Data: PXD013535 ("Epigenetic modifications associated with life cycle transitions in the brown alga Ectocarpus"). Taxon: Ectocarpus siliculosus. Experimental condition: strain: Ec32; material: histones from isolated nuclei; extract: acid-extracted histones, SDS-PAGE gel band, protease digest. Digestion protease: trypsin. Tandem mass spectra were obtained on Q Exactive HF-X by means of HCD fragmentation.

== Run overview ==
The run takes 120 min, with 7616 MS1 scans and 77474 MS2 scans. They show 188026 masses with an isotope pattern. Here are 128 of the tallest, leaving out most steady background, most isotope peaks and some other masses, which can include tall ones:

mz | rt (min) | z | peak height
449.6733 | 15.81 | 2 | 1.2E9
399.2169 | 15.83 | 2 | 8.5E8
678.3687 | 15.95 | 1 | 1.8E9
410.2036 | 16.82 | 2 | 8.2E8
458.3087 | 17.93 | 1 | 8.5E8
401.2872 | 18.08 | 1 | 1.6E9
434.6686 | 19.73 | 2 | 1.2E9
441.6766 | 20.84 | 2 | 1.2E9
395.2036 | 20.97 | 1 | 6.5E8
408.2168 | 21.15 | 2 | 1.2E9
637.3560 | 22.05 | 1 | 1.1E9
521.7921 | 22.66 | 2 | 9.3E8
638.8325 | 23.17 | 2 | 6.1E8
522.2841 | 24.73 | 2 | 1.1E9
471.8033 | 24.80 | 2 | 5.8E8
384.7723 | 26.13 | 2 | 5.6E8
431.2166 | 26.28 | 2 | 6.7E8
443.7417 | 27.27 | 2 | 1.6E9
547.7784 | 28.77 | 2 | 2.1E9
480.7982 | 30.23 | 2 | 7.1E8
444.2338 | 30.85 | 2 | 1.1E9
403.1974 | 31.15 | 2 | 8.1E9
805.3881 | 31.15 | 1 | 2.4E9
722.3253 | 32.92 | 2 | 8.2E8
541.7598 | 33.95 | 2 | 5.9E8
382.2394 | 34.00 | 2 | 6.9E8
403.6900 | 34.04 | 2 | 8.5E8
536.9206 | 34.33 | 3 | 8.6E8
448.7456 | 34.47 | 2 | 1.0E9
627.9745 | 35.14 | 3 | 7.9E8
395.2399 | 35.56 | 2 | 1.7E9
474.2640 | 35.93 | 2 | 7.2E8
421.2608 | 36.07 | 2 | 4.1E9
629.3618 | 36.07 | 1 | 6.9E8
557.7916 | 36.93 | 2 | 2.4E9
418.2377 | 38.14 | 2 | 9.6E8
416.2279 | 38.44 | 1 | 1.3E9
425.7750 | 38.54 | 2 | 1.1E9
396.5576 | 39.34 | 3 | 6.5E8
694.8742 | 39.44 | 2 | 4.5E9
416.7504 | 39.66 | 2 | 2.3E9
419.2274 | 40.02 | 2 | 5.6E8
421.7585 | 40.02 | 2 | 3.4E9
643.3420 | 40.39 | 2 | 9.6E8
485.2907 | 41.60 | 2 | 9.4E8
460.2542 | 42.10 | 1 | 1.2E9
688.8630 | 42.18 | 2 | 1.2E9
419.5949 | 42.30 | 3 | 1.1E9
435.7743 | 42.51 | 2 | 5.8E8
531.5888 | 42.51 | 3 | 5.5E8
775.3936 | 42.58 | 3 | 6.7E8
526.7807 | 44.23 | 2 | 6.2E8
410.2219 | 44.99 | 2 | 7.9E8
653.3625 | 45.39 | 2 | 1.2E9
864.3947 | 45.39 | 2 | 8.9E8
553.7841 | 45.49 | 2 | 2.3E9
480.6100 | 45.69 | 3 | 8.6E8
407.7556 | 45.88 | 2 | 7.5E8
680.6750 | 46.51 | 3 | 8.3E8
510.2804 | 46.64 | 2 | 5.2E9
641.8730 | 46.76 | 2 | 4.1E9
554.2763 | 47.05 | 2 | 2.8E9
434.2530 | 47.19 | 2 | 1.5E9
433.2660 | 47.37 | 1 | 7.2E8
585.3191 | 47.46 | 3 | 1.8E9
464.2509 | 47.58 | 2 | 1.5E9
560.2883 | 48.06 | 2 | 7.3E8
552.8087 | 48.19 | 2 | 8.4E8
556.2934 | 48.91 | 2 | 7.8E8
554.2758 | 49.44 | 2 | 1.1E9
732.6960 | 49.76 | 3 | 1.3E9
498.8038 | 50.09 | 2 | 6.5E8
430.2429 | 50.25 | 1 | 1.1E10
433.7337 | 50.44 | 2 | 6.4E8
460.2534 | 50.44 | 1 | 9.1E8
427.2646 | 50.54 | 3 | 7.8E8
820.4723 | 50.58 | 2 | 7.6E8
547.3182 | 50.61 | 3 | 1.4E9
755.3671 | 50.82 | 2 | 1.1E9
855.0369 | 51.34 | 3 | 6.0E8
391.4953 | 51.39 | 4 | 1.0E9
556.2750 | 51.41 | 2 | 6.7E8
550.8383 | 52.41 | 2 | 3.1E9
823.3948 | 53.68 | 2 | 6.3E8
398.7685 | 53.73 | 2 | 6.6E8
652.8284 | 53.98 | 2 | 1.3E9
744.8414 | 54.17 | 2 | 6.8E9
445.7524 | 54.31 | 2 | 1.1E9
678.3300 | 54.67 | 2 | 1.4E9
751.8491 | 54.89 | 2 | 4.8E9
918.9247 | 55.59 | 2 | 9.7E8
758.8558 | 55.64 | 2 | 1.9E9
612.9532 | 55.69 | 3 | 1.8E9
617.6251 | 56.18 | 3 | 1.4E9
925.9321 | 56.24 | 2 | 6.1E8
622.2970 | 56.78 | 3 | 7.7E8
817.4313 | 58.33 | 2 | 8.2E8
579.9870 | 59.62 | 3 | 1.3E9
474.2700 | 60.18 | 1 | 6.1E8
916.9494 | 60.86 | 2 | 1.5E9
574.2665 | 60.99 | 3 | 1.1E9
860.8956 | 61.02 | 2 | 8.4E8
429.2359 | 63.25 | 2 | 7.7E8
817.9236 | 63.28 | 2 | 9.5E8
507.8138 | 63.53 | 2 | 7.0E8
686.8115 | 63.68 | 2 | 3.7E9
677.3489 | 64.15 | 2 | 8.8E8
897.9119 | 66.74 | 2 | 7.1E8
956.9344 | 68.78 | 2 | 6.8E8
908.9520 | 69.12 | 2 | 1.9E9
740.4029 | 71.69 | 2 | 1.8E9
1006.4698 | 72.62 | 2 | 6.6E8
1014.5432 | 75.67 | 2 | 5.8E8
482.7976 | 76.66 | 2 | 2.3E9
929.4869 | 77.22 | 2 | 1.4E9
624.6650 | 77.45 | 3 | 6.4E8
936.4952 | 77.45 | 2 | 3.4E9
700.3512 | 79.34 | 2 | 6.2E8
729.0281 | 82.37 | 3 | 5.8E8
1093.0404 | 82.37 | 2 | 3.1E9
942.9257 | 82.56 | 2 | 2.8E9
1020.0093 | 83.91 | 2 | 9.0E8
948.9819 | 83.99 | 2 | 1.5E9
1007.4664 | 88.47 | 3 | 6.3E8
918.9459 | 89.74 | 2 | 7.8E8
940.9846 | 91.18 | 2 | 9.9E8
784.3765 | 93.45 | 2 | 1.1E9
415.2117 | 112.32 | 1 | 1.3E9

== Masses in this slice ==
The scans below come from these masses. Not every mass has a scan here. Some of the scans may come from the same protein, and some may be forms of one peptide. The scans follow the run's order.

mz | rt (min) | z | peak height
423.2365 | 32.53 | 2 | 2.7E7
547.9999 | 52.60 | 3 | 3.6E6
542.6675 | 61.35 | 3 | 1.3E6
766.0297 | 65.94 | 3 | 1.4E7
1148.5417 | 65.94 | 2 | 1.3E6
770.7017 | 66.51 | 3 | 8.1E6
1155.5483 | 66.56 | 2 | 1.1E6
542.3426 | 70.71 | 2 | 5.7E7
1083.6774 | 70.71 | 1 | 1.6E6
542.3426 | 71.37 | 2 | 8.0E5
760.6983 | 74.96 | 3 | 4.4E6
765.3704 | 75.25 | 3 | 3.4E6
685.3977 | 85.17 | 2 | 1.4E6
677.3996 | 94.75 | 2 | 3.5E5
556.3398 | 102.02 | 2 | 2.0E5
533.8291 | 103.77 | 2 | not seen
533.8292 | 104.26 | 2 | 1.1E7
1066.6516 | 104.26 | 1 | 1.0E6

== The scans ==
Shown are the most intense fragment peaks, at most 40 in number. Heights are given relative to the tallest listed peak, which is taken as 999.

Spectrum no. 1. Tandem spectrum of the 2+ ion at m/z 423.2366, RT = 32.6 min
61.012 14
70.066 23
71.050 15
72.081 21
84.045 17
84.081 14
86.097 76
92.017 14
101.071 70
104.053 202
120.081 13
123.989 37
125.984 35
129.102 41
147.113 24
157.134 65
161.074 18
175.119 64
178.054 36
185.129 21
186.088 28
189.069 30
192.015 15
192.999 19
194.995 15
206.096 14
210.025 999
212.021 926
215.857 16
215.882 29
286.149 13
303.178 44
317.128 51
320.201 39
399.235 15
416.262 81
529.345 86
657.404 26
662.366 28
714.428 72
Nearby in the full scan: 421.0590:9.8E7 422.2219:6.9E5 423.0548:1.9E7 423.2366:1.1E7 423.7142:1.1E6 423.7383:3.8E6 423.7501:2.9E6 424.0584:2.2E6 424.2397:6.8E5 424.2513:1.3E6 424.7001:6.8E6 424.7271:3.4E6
Assignments: 175.119 (y1) | 303.178 (y2) | 416.262 (y3) | 529.345 (y4) | 657.404 (y5) | 714.428 (y6) | 189.069 (b2) | 317.128 (b3) | 286.149 (y2-NH3) | 399.235 (y3-NH3) | 161.074 (a2) | 84.045 (immonium Q-NH3) | 86.097 (immonium L/I) | 101.071 (immonium Q) | 104.053 (immonium M)
Putative IDs: {"MGQILQR": "almost certain"}

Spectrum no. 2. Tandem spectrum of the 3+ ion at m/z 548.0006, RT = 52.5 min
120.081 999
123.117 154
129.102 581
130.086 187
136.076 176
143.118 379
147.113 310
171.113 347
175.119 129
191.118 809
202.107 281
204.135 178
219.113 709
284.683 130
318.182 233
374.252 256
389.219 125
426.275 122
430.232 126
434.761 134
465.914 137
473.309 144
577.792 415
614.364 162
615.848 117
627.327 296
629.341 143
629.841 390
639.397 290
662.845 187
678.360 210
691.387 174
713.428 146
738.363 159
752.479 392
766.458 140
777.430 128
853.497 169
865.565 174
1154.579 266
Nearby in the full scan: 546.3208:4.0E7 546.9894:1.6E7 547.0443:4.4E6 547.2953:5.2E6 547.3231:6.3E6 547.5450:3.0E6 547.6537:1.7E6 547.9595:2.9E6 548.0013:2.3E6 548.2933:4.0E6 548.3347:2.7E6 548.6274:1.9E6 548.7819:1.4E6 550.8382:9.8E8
Assignments: 175.119 (y1) | 678.360 (y5) | 777.430 (y6) | 389.219 (y6²⁺) | 284.683 (b5²⁺) | 639.397 (b6) | 752.479 (b7) | 865.565 (b8) | 614.364 (y5-CH4SO) | 713.428 (y6-CH4SO) | 120.081 (b2-NH3²⁺)
Putative IDs: {"VRQIAALLVLDKM[Oxidation]R": "highly likely"}
Probably mixed in: AFVAVGDESGHVGLGVK, 3+, precursor 547.96. Ions: 147.113 (y1) | 219.113 (b2) | 318.182 (b3) | 473.309 (y5) | 766.458 (y8) | 853.497 (y9) | 1154.579 (y12)

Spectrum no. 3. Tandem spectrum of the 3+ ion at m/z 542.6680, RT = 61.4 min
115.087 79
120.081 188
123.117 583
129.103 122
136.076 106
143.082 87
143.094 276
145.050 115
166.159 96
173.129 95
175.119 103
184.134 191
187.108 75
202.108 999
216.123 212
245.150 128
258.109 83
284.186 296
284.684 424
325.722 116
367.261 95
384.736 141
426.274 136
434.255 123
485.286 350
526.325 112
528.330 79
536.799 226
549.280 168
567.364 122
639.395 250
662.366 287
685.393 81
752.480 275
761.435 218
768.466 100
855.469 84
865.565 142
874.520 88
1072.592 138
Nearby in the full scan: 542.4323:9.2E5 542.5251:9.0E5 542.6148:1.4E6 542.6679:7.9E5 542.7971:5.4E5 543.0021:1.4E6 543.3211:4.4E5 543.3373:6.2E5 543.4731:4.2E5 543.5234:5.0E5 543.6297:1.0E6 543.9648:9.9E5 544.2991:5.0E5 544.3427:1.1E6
Against scan 2, this peptide measures about 16.00 Da lighter. Recurring here: that scan's b5²⁺, b6, b7, b8 and y1. Moved by the same mass: that scan's y5 to 662.366, y6 to 761.435.
Assignments: 175.119 (y1) | 434.255 (y3) | 549.280 (y4) | 662.366 (y5) | 761.435 (y6) | 874.520 (y7) | 284.684 (b5²⁺) | 639.395 (b6) | 752.480 (b7) | 865.565 (b8) | 120.081 (b2-NH3²⁺)
Putative IDs: {"VRQIAALLVLDKMR": "almost certain"}

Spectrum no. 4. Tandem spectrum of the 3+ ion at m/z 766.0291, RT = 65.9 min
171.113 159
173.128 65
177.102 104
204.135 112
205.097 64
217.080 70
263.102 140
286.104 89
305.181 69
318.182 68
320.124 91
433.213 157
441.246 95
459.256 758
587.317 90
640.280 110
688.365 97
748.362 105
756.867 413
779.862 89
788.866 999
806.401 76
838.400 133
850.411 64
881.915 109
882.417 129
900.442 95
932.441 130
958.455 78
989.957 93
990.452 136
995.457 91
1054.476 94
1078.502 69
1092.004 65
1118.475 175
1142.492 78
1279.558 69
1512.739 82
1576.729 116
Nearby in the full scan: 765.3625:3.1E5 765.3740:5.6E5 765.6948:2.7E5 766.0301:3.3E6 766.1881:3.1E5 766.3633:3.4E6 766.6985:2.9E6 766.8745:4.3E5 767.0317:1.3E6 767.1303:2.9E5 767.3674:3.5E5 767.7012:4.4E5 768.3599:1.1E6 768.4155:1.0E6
Assignments: 204.135 (y2) | 305.181 (y3) | 459.256 (y5) | 587.317 (y7) | 688.365 (y8) | 995.457 (y10) | 1142.492 (y11) | 1279.558 (y12) | 640.280 (y12²⁺) | 1576.729 (y15) | 788.866 (y15²⁺) | 838.400 (y16²⁺) | 881.915 (y17²⁺) | 932.441 (y18²⁺) | 989.957 (y19²⁺) | 1092.004 (y21²⁺) | 171.113 (b2) | 318.182 (b3) | 433.213 (b4) | 441.246 (y5-H2O) | 1078.502 (y11-CH4SO) | 756.867 (y15-CH4SO²⁺) | 779.862 (y15-H2O²⁺) | 806.401 (y16-CH4SO²⁺) | 900.442 (y18-CH4SO²⁺) | 1054.476 (y20-H2O²⁺) | 177.102 (int. GF-CO) | 205.097 (int. GF) | 263.102 (int. FD) | 320.124 (int. GFD) | 882.417 (y17²⁺+i) | 990.452 (y19²⁺+i)
Putative IDs: {"LGFDTSVPSLHM[Oxidation]C[Carbamidomethyl]FTGAPGTGK": "almost certain"}

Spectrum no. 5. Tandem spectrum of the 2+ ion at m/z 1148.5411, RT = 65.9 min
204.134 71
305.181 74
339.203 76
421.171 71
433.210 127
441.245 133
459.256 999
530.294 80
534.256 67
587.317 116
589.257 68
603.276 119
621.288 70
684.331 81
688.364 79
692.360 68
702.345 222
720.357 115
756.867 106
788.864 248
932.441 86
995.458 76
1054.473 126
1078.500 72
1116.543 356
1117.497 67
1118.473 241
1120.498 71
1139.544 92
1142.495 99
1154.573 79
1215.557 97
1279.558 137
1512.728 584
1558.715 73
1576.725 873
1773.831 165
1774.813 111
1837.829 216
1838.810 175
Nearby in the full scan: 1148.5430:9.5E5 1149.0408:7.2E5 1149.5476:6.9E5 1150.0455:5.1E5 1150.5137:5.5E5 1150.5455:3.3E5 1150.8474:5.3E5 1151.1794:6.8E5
Same neutral mass as scan 4, at another charge and at about the same time. Recurring here: that scan's y7, y8, y10, y11, y12, y15, y15²⁺ and y18²⁺.
Assignments: 204.134 (y2) | 305.181 (y3) | 459.256 (y5) | 530.294 (y6) | 587.317 (y7) | 688.364 (y8) | 995.458 (y10) | 1142.495 (y11) | 1279.558 (y12) | 1576.725 (y15) | 788.864 (y15²⁺) | 932.441 (y18²⁺) | 433.210 (b4) | 534.256 (b5) | 621.288 (b6) | 720.357 (b7) | 1154.573 (b11) | 1837.829 (b17) | 441.245 (y5-H2O) | 1078.500 (y11-CH4SO) | 1215.557 (y12-CH4SO) | 1512.728 (y15-CH4SO) | 1558.715 (y15-H2O) | 756.867 (y15-CH4SO²⁺) | 1054.473 (y20-H2O²⁺) | 603.276 (b6-H2O) | 702.345 (b7-H2O) | 1773.831 (b17-CH4SO) | 692.360 (a7) | 1116.543 (prec-CH4SO²⁺) | 1139.544 (prec-H2O²⁺) | 421.171 (int. GFDT)
Putative IDs: {"LGFDTSVPSLHM[Oxidation]C[Carbamidomethyl]FTGAPGTGK": "almost certain"}

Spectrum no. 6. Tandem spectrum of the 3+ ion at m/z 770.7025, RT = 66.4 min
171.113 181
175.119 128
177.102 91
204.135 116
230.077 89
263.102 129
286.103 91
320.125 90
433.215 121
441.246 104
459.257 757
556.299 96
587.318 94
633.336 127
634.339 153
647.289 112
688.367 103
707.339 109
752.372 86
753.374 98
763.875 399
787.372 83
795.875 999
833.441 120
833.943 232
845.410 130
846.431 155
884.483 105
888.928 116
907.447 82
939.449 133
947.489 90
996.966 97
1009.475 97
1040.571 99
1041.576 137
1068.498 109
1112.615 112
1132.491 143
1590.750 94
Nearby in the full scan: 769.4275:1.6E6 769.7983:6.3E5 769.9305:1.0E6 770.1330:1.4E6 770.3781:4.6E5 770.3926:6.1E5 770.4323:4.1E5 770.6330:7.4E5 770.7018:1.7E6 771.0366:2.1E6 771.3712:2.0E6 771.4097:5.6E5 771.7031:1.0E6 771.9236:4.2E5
Relative to scan 5, the neutral mass is about 14.02 Da heavier. Recurring here: scan 5's b4, y2, y5, y7 and y8. Moved by the same mass, divided by the ion's charge: that scan's y10 to 1009.475, y15 to 1590.750, y15²⁺ to 795.875, y18²⁺ to 939.449.
Assignments: 204.135 (y2) | 459.257 (y5) | 587.318 (y7) | 688.367 (y8) | 1009.475 (y10) | 647.289 (y12²⁺) | 1590.750 (y15) | 795.875 (y15²⁺) | 845.410 (y16²⁺) | 888.928 (y17²⁺) | 939.449 (y18²⁺) | 996.966 (y19²⁺) | 171.113 (b2) | 433.215 (b4) | 441.246 (y5-H2O) | 763.875 (y15-CH4SO²⁺) | 787.372 (y15-NH3²⁺) | 907.447 (y18-CH4SO²⁺) | 263.102 (int. FD) | 320.125 (int. GFD)
Putative IDs: {"LGFDTSVPSLHM[Oxidation]C[Propionamide]FTGAPGTGK": "more likely than not"}

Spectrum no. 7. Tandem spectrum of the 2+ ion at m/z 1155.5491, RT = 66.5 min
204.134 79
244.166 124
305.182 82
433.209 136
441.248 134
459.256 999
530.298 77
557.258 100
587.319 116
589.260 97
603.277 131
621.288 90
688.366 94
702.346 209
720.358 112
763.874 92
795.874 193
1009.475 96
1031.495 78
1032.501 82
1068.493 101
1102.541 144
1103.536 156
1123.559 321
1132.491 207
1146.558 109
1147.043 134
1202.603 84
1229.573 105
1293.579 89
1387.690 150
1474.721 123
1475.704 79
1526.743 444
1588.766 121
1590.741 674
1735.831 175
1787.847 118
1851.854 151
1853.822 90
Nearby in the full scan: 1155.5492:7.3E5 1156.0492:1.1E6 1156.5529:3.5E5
Relative to scan 5, the neutral mass is about 14.02 Da heavier. The peaks in common include that scan's b6, b7, y2, y3, y5, y6, y7 and y8. Shifted by that mass, divided by the ion's charge: that scan's b17 to 1851.854, y10 to 1009.475, y12 to 1293.579, y15 to 1590.741, y15²⁺ to 795.874.
Assignments: 204.134 (y2) | 305.182 (y3) | 459.256 (y5) | 530.298 (y6) | 587.319 (y7) | 688.366 (y8) | 1009.475 (y10) | 1293.579 (y12) | 1590.741 (y15) | 795.874 (y15²⁺) | 433.209 (b4) | 621.288 (b6) | 720.358 (b7) | 1851.854 (b17) | 441.248 (y5-H2O) | 1229.573 (y12-CH4SO) | 1526.743 (y15-CH4SO) | 763.874 (y15-CH4SO²⁺) | 603.277 (b6-H2O) | 702.346 (b7-H2O) | 1787.847 (b17-CH4SO) | 1146.558 (prec-H2O²⁺) | 1147.043 (prec-NH3²⁺)
Putative IDs: {"LGFDTSVPSLHM[Oxidation]C[Propionamide]FTGAPGTGK": "more likely than not"}

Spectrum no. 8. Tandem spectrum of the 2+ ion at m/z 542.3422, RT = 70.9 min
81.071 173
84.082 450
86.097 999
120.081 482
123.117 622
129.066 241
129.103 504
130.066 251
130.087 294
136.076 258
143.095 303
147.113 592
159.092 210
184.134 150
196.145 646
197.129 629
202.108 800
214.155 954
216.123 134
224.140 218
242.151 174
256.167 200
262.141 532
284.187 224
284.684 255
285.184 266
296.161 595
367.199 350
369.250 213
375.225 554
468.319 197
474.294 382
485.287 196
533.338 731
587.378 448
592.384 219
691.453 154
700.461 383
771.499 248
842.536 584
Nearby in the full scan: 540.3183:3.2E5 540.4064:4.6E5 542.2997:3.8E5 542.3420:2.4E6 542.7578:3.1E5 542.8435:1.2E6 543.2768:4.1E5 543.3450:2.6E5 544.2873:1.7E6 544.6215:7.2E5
Assignments: 147.113 (y1) | 262.141 (y2) | 375.225 (y3) | 474.294 (y4) | 587.378 (y5) | 700.461 (y6) | 771.499 (y7) | 842.536 (y8) | 242.151 (b2) | 129.103 (y1-H2O) | 130.087 (y1-NH3) | 285.184 (y5-H2O²⁺) | 224.140 (b2-H2O) | 296.161 (b3-NH3) | 367.199 (b4-NH3) | 592.384 (b6-H2O) | 691.453 (b7-H2O) | 214.155 (a2) | 533.338 (prec-H2O²⁺) | 256.167 (int. IAA) | 369.250 (int. IAAL) | 84.082 (immonium K-NH3) | 86.097 (immonium L/I)
Putative IDs: {"QIAALLVLDK": "almost certain"}

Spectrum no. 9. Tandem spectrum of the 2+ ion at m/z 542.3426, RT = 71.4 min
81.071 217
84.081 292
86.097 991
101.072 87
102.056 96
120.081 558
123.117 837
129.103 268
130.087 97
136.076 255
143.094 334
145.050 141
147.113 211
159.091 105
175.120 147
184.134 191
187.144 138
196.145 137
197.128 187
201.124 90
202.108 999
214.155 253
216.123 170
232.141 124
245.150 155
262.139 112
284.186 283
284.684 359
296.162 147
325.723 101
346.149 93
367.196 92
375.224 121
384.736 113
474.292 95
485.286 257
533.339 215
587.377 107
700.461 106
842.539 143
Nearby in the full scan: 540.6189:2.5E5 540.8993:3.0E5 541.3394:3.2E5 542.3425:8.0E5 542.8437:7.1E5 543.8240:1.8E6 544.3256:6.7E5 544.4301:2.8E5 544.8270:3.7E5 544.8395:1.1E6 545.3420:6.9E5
Same precursor as scan 8 and at about the same time. Shared peaks include scan 8's y1, y2, y3, y4, y5, y6 and y8.
Assignments: 147.113 (y1) | 262.139 (y2) | 375.224 (y3) | 474.292 (y4) | 587.377 (y5) | 700.461 (y6) | 842.539 (y8) | 129.103 (y1-H2O) | 130.087 (y1-NH3) | 296.162 (b3-NH3) | 367.196 (b4-NH3) | 101.072 (a1) | 214.155 (a2) | 533.339 (prec-H2O²⁺) | 84.081 (immonium K-NH3) | 86.097 (immonium L/I)
Putative IDs: {"QIAALLVLDK": "almost certain"}

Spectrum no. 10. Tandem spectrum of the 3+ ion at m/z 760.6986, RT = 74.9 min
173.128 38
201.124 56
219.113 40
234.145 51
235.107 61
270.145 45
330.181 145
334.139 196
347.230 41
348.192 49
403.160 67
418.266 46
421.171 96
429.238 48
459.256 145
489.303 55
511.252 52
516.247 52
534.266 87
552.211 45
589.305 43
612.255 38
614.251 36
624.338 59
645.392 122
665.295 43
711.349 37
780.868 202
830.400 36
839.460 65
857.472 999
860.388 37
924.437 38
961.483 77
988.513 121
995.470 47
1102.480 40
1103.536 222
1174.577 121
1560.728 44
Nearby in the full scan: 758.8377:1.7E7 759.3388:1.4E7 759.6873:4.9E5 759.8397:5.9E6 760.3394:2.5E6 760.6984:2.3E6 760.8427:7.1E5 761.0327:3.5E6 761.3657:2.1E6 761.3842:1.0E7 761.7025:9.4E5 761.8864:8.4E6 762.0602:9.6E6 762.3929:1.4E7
Against scan 4, the neutral mass is about 15.99 Da lighter. Shared peaks include that scan's y5 and y10. Shifted by that mass, divided by the ion's charge: that scan's y15 to 1560.728, y15²⁺ to 780.868, y16²⁺ to 830.400, y18²⁺ to 924.437.
Assignments: 459.256 (y5) | 995.470 (y10) | 1560.728 (y15) | 780.868 (y15²⁺) | 830.400 (y16²⁺) | 924.437 (y18²⁺) | 516.247 (b5-H2O)
Putative IDs: {"LGFDTSVPSLHMC[Carbamidomethyl]FTGAPGTGK": "highly likely"}

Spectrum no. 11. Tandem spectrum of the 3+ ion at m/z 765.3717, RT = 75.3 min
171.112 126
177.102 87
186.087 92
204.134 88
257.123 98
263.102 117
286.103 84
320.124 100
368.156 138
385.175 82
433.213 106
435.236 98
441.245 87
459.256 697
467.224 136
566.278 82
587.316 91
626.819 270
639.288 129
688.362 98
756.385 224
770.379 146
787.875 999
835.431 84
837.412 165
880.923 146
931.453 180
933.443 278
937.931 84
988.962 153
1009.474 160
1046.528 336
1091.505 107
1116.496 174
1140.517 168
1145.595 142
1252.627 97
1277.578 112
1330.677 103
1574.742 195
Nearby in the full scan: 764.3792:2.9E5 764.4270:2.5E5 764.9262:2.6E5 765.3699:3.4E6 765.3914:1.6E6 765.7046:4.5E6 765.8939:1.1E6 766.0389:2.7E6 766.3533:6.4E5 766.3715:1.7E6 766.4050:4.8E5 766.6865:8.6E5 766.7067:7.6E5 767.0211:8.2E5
Relative to scan 10, the neutral mass is about 14.02 Da heavier. The peaks in common include scan 10's y5. Moved by the same mass, divided by the ion's charge: scan 10's y10 to 1009.474, y15 to 1574.742, y15²⁺ to 787.875, y16²⁺ to 837.412, y18²⁺ to 931.453.
Assignments: 204.134 (y2) | 459.256 (y5) | 587.316 (y7) | 688.362 (y8) | 835.431 (y9) | 1009.474 (y10) | 1140.517 (y11) | 1277.578 (y12) | 639.288 (y12²⁺) | 1574.742 (y15) | 787.875 (y15²⁺) | 837.412 (y16²⁺) | 880.923 (y17²⁺) | 931.453 (y18²⁺) | 988.962 (y19²⁺) | 171.112 (b2) | 441.245 (y5-H2O) | 263.102 (int. FD) | 320.124 (int. GFD) | 435.236 (int. PSLH) | 566.278 (int. PSLHM)
Putative IDs: {"LGFDTSVPSLHMC[Propionamide]FTGAPGTGK": "highly likely"}

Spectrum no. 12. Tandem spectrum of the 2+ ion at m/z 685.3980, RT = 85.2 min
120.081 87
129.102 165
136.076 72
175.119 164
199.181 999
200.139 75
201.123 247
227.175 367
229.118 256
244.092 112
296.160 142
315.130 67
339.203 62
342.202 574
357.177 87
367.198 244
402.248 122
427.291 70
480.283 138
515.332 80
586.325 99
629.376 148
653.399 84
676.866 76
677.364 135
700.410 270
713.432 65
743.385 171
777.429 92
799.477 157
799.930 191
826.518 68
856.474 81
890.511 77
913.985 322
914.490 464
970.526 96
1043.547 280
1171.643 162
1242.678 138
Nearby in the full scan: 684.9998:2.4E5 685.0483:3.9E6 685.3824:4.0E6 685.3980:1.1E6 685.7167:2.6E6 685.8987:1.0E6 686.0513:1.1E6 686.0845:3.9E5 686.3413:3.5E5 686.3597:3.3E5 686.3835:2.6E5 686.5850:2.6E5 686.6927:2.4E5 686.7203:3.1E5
Against scan 2, this peptide measures about 272.20 Da lighter. Shared peaks include that scan's y1 and y6. Shifted by that mass: scan 2's b6 to 367.198 (b4 here), b7 to 480.283 (b5 here).
Assignments: 175.119 (y1) | 777.429 (y6) | 890.511 (y7) | 296.160 (b3) | 367.198 (b4) | 480.283 (b5) | 713.432 (y6-CH4SO) | 826.518 (y7-CH4SO) | 339.203 (a4) | 653.399 (prec-CH4SO²⁺)
Putative IDs: {"[Gln->pyro-Glu]-QIAALLVLDKM[Oxidation]R": "highly likely"}
Probably mixed in: LLDIIDQAKEDVANINLR, 3+, precursor 685.05. Ions: 227.175 (b2) | 342.202 (b3) | 402.248 (y3) | 515.332 (y4) | 629.376 (y5) | 700.410 (y6) | 799.477 (y7) | 1043.547 (y9) | 1171.643 (y10) | 1242.678 (y11)

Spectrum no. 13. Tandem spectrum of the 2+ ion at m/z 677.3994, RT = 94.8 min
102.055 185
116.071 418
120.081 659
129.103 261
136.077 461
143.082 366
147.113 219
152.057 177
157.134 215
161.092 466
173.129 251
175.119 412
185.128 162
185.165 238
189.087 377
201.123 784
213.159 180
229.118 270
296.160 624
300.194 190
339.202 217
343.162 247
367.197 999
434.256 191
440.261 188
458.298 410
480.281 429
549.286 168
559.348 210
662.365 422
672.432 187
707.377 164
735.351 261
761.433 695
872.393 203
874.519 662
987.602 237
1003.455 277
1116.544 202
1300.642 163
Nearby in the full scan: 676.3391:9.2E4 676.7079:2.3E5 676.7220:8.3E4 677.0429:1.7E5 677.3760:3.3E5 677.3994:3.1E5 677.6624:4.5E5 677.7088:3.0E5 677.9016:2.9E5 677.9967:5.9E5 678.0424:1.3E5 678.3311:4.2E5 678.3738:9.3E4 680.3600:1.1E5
Against scan 12, this peptide measures about 16.00 Da lighter. The peaks in common include that scan's b3, b4, b5 and y1. Shifted by that mass: scan 12's y6 to 761.433, y7 to 874.519.
Assignments: 175.119 (y1) | 434.256 (y3) | 549.286 (y4) | 662.365 (y5) | 761.433 (y6) | 874.519 (y7) | 987.602 (y8) | 296.160 (b3) | 367.197 (b4) | 480.281 (b5) | 339.202 (a4)
Putative IDs: {"[Gln->pyro-Glu]-QIAALLVLDKMR": "almost certain"}

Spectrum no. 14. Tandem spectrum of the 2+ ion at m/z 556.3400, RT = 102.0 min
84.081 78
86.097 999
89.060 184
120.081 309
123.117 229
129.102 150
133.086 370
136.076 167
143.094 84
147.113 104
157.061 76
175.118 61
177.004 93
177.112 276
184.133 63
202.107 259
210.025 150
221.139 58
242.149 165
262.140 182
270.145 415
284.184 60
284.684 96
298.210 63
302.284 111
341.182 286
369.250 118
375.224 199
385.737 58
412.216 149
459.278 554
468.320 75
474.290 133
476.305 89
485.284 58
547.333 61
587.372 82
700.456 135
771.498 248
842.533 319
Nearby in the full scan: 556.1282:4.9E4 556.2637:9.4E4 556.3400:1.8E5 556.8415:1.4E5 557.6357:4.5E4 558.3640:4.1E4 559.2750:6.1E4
Against scan 9, this peptide measures about 27.99 Da heavier. The peaks in common include that scan's y1, y2, y3, y4, y5, y6 and y8.
Assignments: 147.113 (y1) | 262.140 (y2) | 375.224 (y3) | 474.290 (y4) | 587.372 (y5) | 700.456 (y6) | 771.498 (y7) | 842.533 (y8) | 157.061 (b1) | 270.145 (b2) | 341.182 (b3) | 412.216 (b4) | 129.102 (y1-H2O) | 242.149 (a2) | 547.333 (prec-H2O²⁺) | 298.210 (int. ALL) | 369.250 (int. IAAL) | 84.081 (immonium K-NH3) | 86.097 (immonium L/I)
Putative IDs: {"[Formyl]-QIAALLVLDK": "highly likely"}

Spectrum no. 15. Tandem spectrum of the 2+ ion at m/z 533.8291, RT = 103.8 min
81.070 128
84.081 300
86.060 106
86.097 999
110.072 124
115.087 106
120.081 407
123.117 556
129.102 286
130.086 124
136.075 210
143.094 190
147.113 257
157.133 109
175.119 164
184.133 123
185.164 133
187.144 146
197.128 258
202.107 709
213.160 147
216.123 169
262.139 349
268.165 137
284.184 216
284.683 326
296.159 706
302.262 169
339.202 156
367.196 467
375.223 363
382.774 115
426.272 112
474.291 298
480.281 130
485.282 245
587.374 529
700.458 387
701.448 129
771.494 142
Against scan 8, this peptide measures about 17.03 Da lighter. Shared peaks include scan 8's y1, y2, y3, y4, y5, y6 and y7.
Assignments: 147.113 (y1) | 262.139 (y2) | 375.223 (y3) | 474.291 (y4) | 587.374 (y5) | 700.458 (y6) | 771.494 (y7) | 296.159 (b3) | 367.196 (b4) | 480.281 (b5) | 129.102 (y1-H2O) | 130.086 (y1-NH3) | 197.128 (a2) | 268.165 (a3) | 339.202 (a4) | 185.164 (int. LV-CO) | 213.160 (int. LV) | 84.081 (immonium K-NH3) | 86.097 (immonium L/I)
Putative IDs: {"[Gln->pyro-Glu]-QIAALLVLDK": "almost certain"}

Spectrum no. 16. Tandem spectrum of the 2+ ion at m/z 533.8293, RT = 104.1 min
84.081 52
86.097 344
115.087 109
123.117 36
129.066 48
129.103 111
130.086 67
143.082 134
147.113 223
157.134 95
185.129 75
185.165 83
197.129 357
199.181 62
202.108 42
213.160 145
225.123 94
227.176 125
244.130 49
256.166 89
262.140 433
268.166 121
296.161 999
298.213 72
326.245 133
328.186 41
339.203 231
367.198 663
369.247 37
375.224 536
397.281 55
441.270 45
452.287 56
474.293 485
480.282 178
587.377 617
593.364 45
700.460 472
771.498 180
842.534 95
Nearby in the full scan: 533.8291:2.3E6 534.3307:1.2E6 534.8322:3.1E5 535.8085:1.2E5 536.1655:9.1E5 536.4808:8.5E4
The same precursor as scan 15 and at about the same time. Recurring here: that scan's b5, y1, y2, y3, y4, y5, y6 and y7.
Assignments: 147.113 (y1) | 262.140 (y2) | 375.224 (y3) | 474.293 (y4) | 587.377 (y5) | 700.460 (y6) | 771.498 (y7) | 842.534 (y8) | 225.123 (b2) | 296.161 (b3) | 367.198 (b4) | 480.282 (b5) | 593.364 (b6) | 129.103 (y1-H2O) | 130.086 (y1-NH3) | 244.130 (y2-H2O) | 197.129 (a2) | 268.166 (a3) | 339.203 (a4) | 452.287 (a5) | 115.087 (int. AA-CO) | 143.082 (int. AA) | 157.134 (int. IA-CO) | 185.129 (int. IA) | 185.165 (int. LV-CO) | 199.181 (int. LL-CO) | 213.160 (int. LV) | 227.176 (int. LL) | 256.166 (int. IAA) | 298.213 (int. ALL) | 326.245 (int. LLV) | 328.186 (int. VLD) | 397.281 (int. ALLV) | 441.270 (int. LVLD) | 84.081 (immonium K-NH3) | 86.097 (immonium L/I)
Putative IDs: {"[Gln->pyro-Glu]-QIAALLVLDK": "almost certain"}

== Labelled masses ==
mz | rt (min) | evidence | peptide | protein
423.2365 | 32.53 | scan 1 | MGQILQR | cbbX
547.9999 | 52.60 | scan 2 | VRQIAALLVLDKM[Oxidation]R | cbbX
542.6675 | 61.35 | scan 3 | VRQIAALLVLDKMR | cbbX
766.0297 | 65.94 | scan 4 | LGFDTSVPSLHM[Oxidation]C[Carbamidomethyl]FTGAPGTGK | cbbX
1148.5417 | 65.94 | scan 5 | LGFDTSVPSLHM[Oxidation]C[Carbamidomethyl]FTGAPGTGK | cbbX
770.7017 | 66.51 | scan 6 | LGFDTSVPSLHM[Oxidation]C[Propionamide]FTGAPGTGK (uncertain) | cbbX, if the peptide is right
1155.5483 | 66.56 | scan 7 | LGFDTSVPSLHM[Oxidation]C[Propionamide]FTGAPGTGK (uncertain) | cbbX, if the peptide is right
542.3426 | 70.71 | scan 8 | QIAALLVLDK | cbbX
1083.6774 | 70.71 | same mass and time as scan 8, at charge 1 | QIAALLVLDK | cbbX
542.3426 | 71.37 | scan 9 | QIAALLVLDK | cbbX
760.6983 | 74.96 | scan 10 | LGFDTSVPSLHMC[Carbamidomethyl]FTGAPGTGK | cbbX
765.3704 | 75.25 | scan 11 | LGFDTSVPSLHMC[Propionamide]FTGAPGTGK | cbbX
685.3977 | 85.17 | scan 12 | [Gln->pyro-Glu]-QIAALLVLDKM[Oxidation]R | cbbX
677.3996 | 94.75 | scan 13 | [Gln->pyro-Glu]-QIAALLVLDKMR | cbbX
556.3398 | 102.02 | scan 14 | [Formyl]-QIAALLVLDK | cbbX
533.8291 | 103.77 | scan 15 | [Gln->pyro-Glu]-QIAALLVLDK | cbbX
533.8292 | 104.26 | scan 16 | [Gln->pyro-Glu]-QIAALLVLDK | cbbX
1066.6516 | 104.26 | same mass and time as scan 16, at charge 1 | [Gln->pyro-Glu]-QIAALLVLDK | cbbX

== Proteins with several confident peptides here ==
- Scans 1, 2, 3, 4, 5, 8, 9, 10, 11, 12, 13, 14, 15 and 16: 5 peptides of CbbX protein (cbbX, D8LPQ0). These scans cover residues 153-166, 169-190 and 197-203 of its 424 residues. Scans 6 and 7 may belong here too.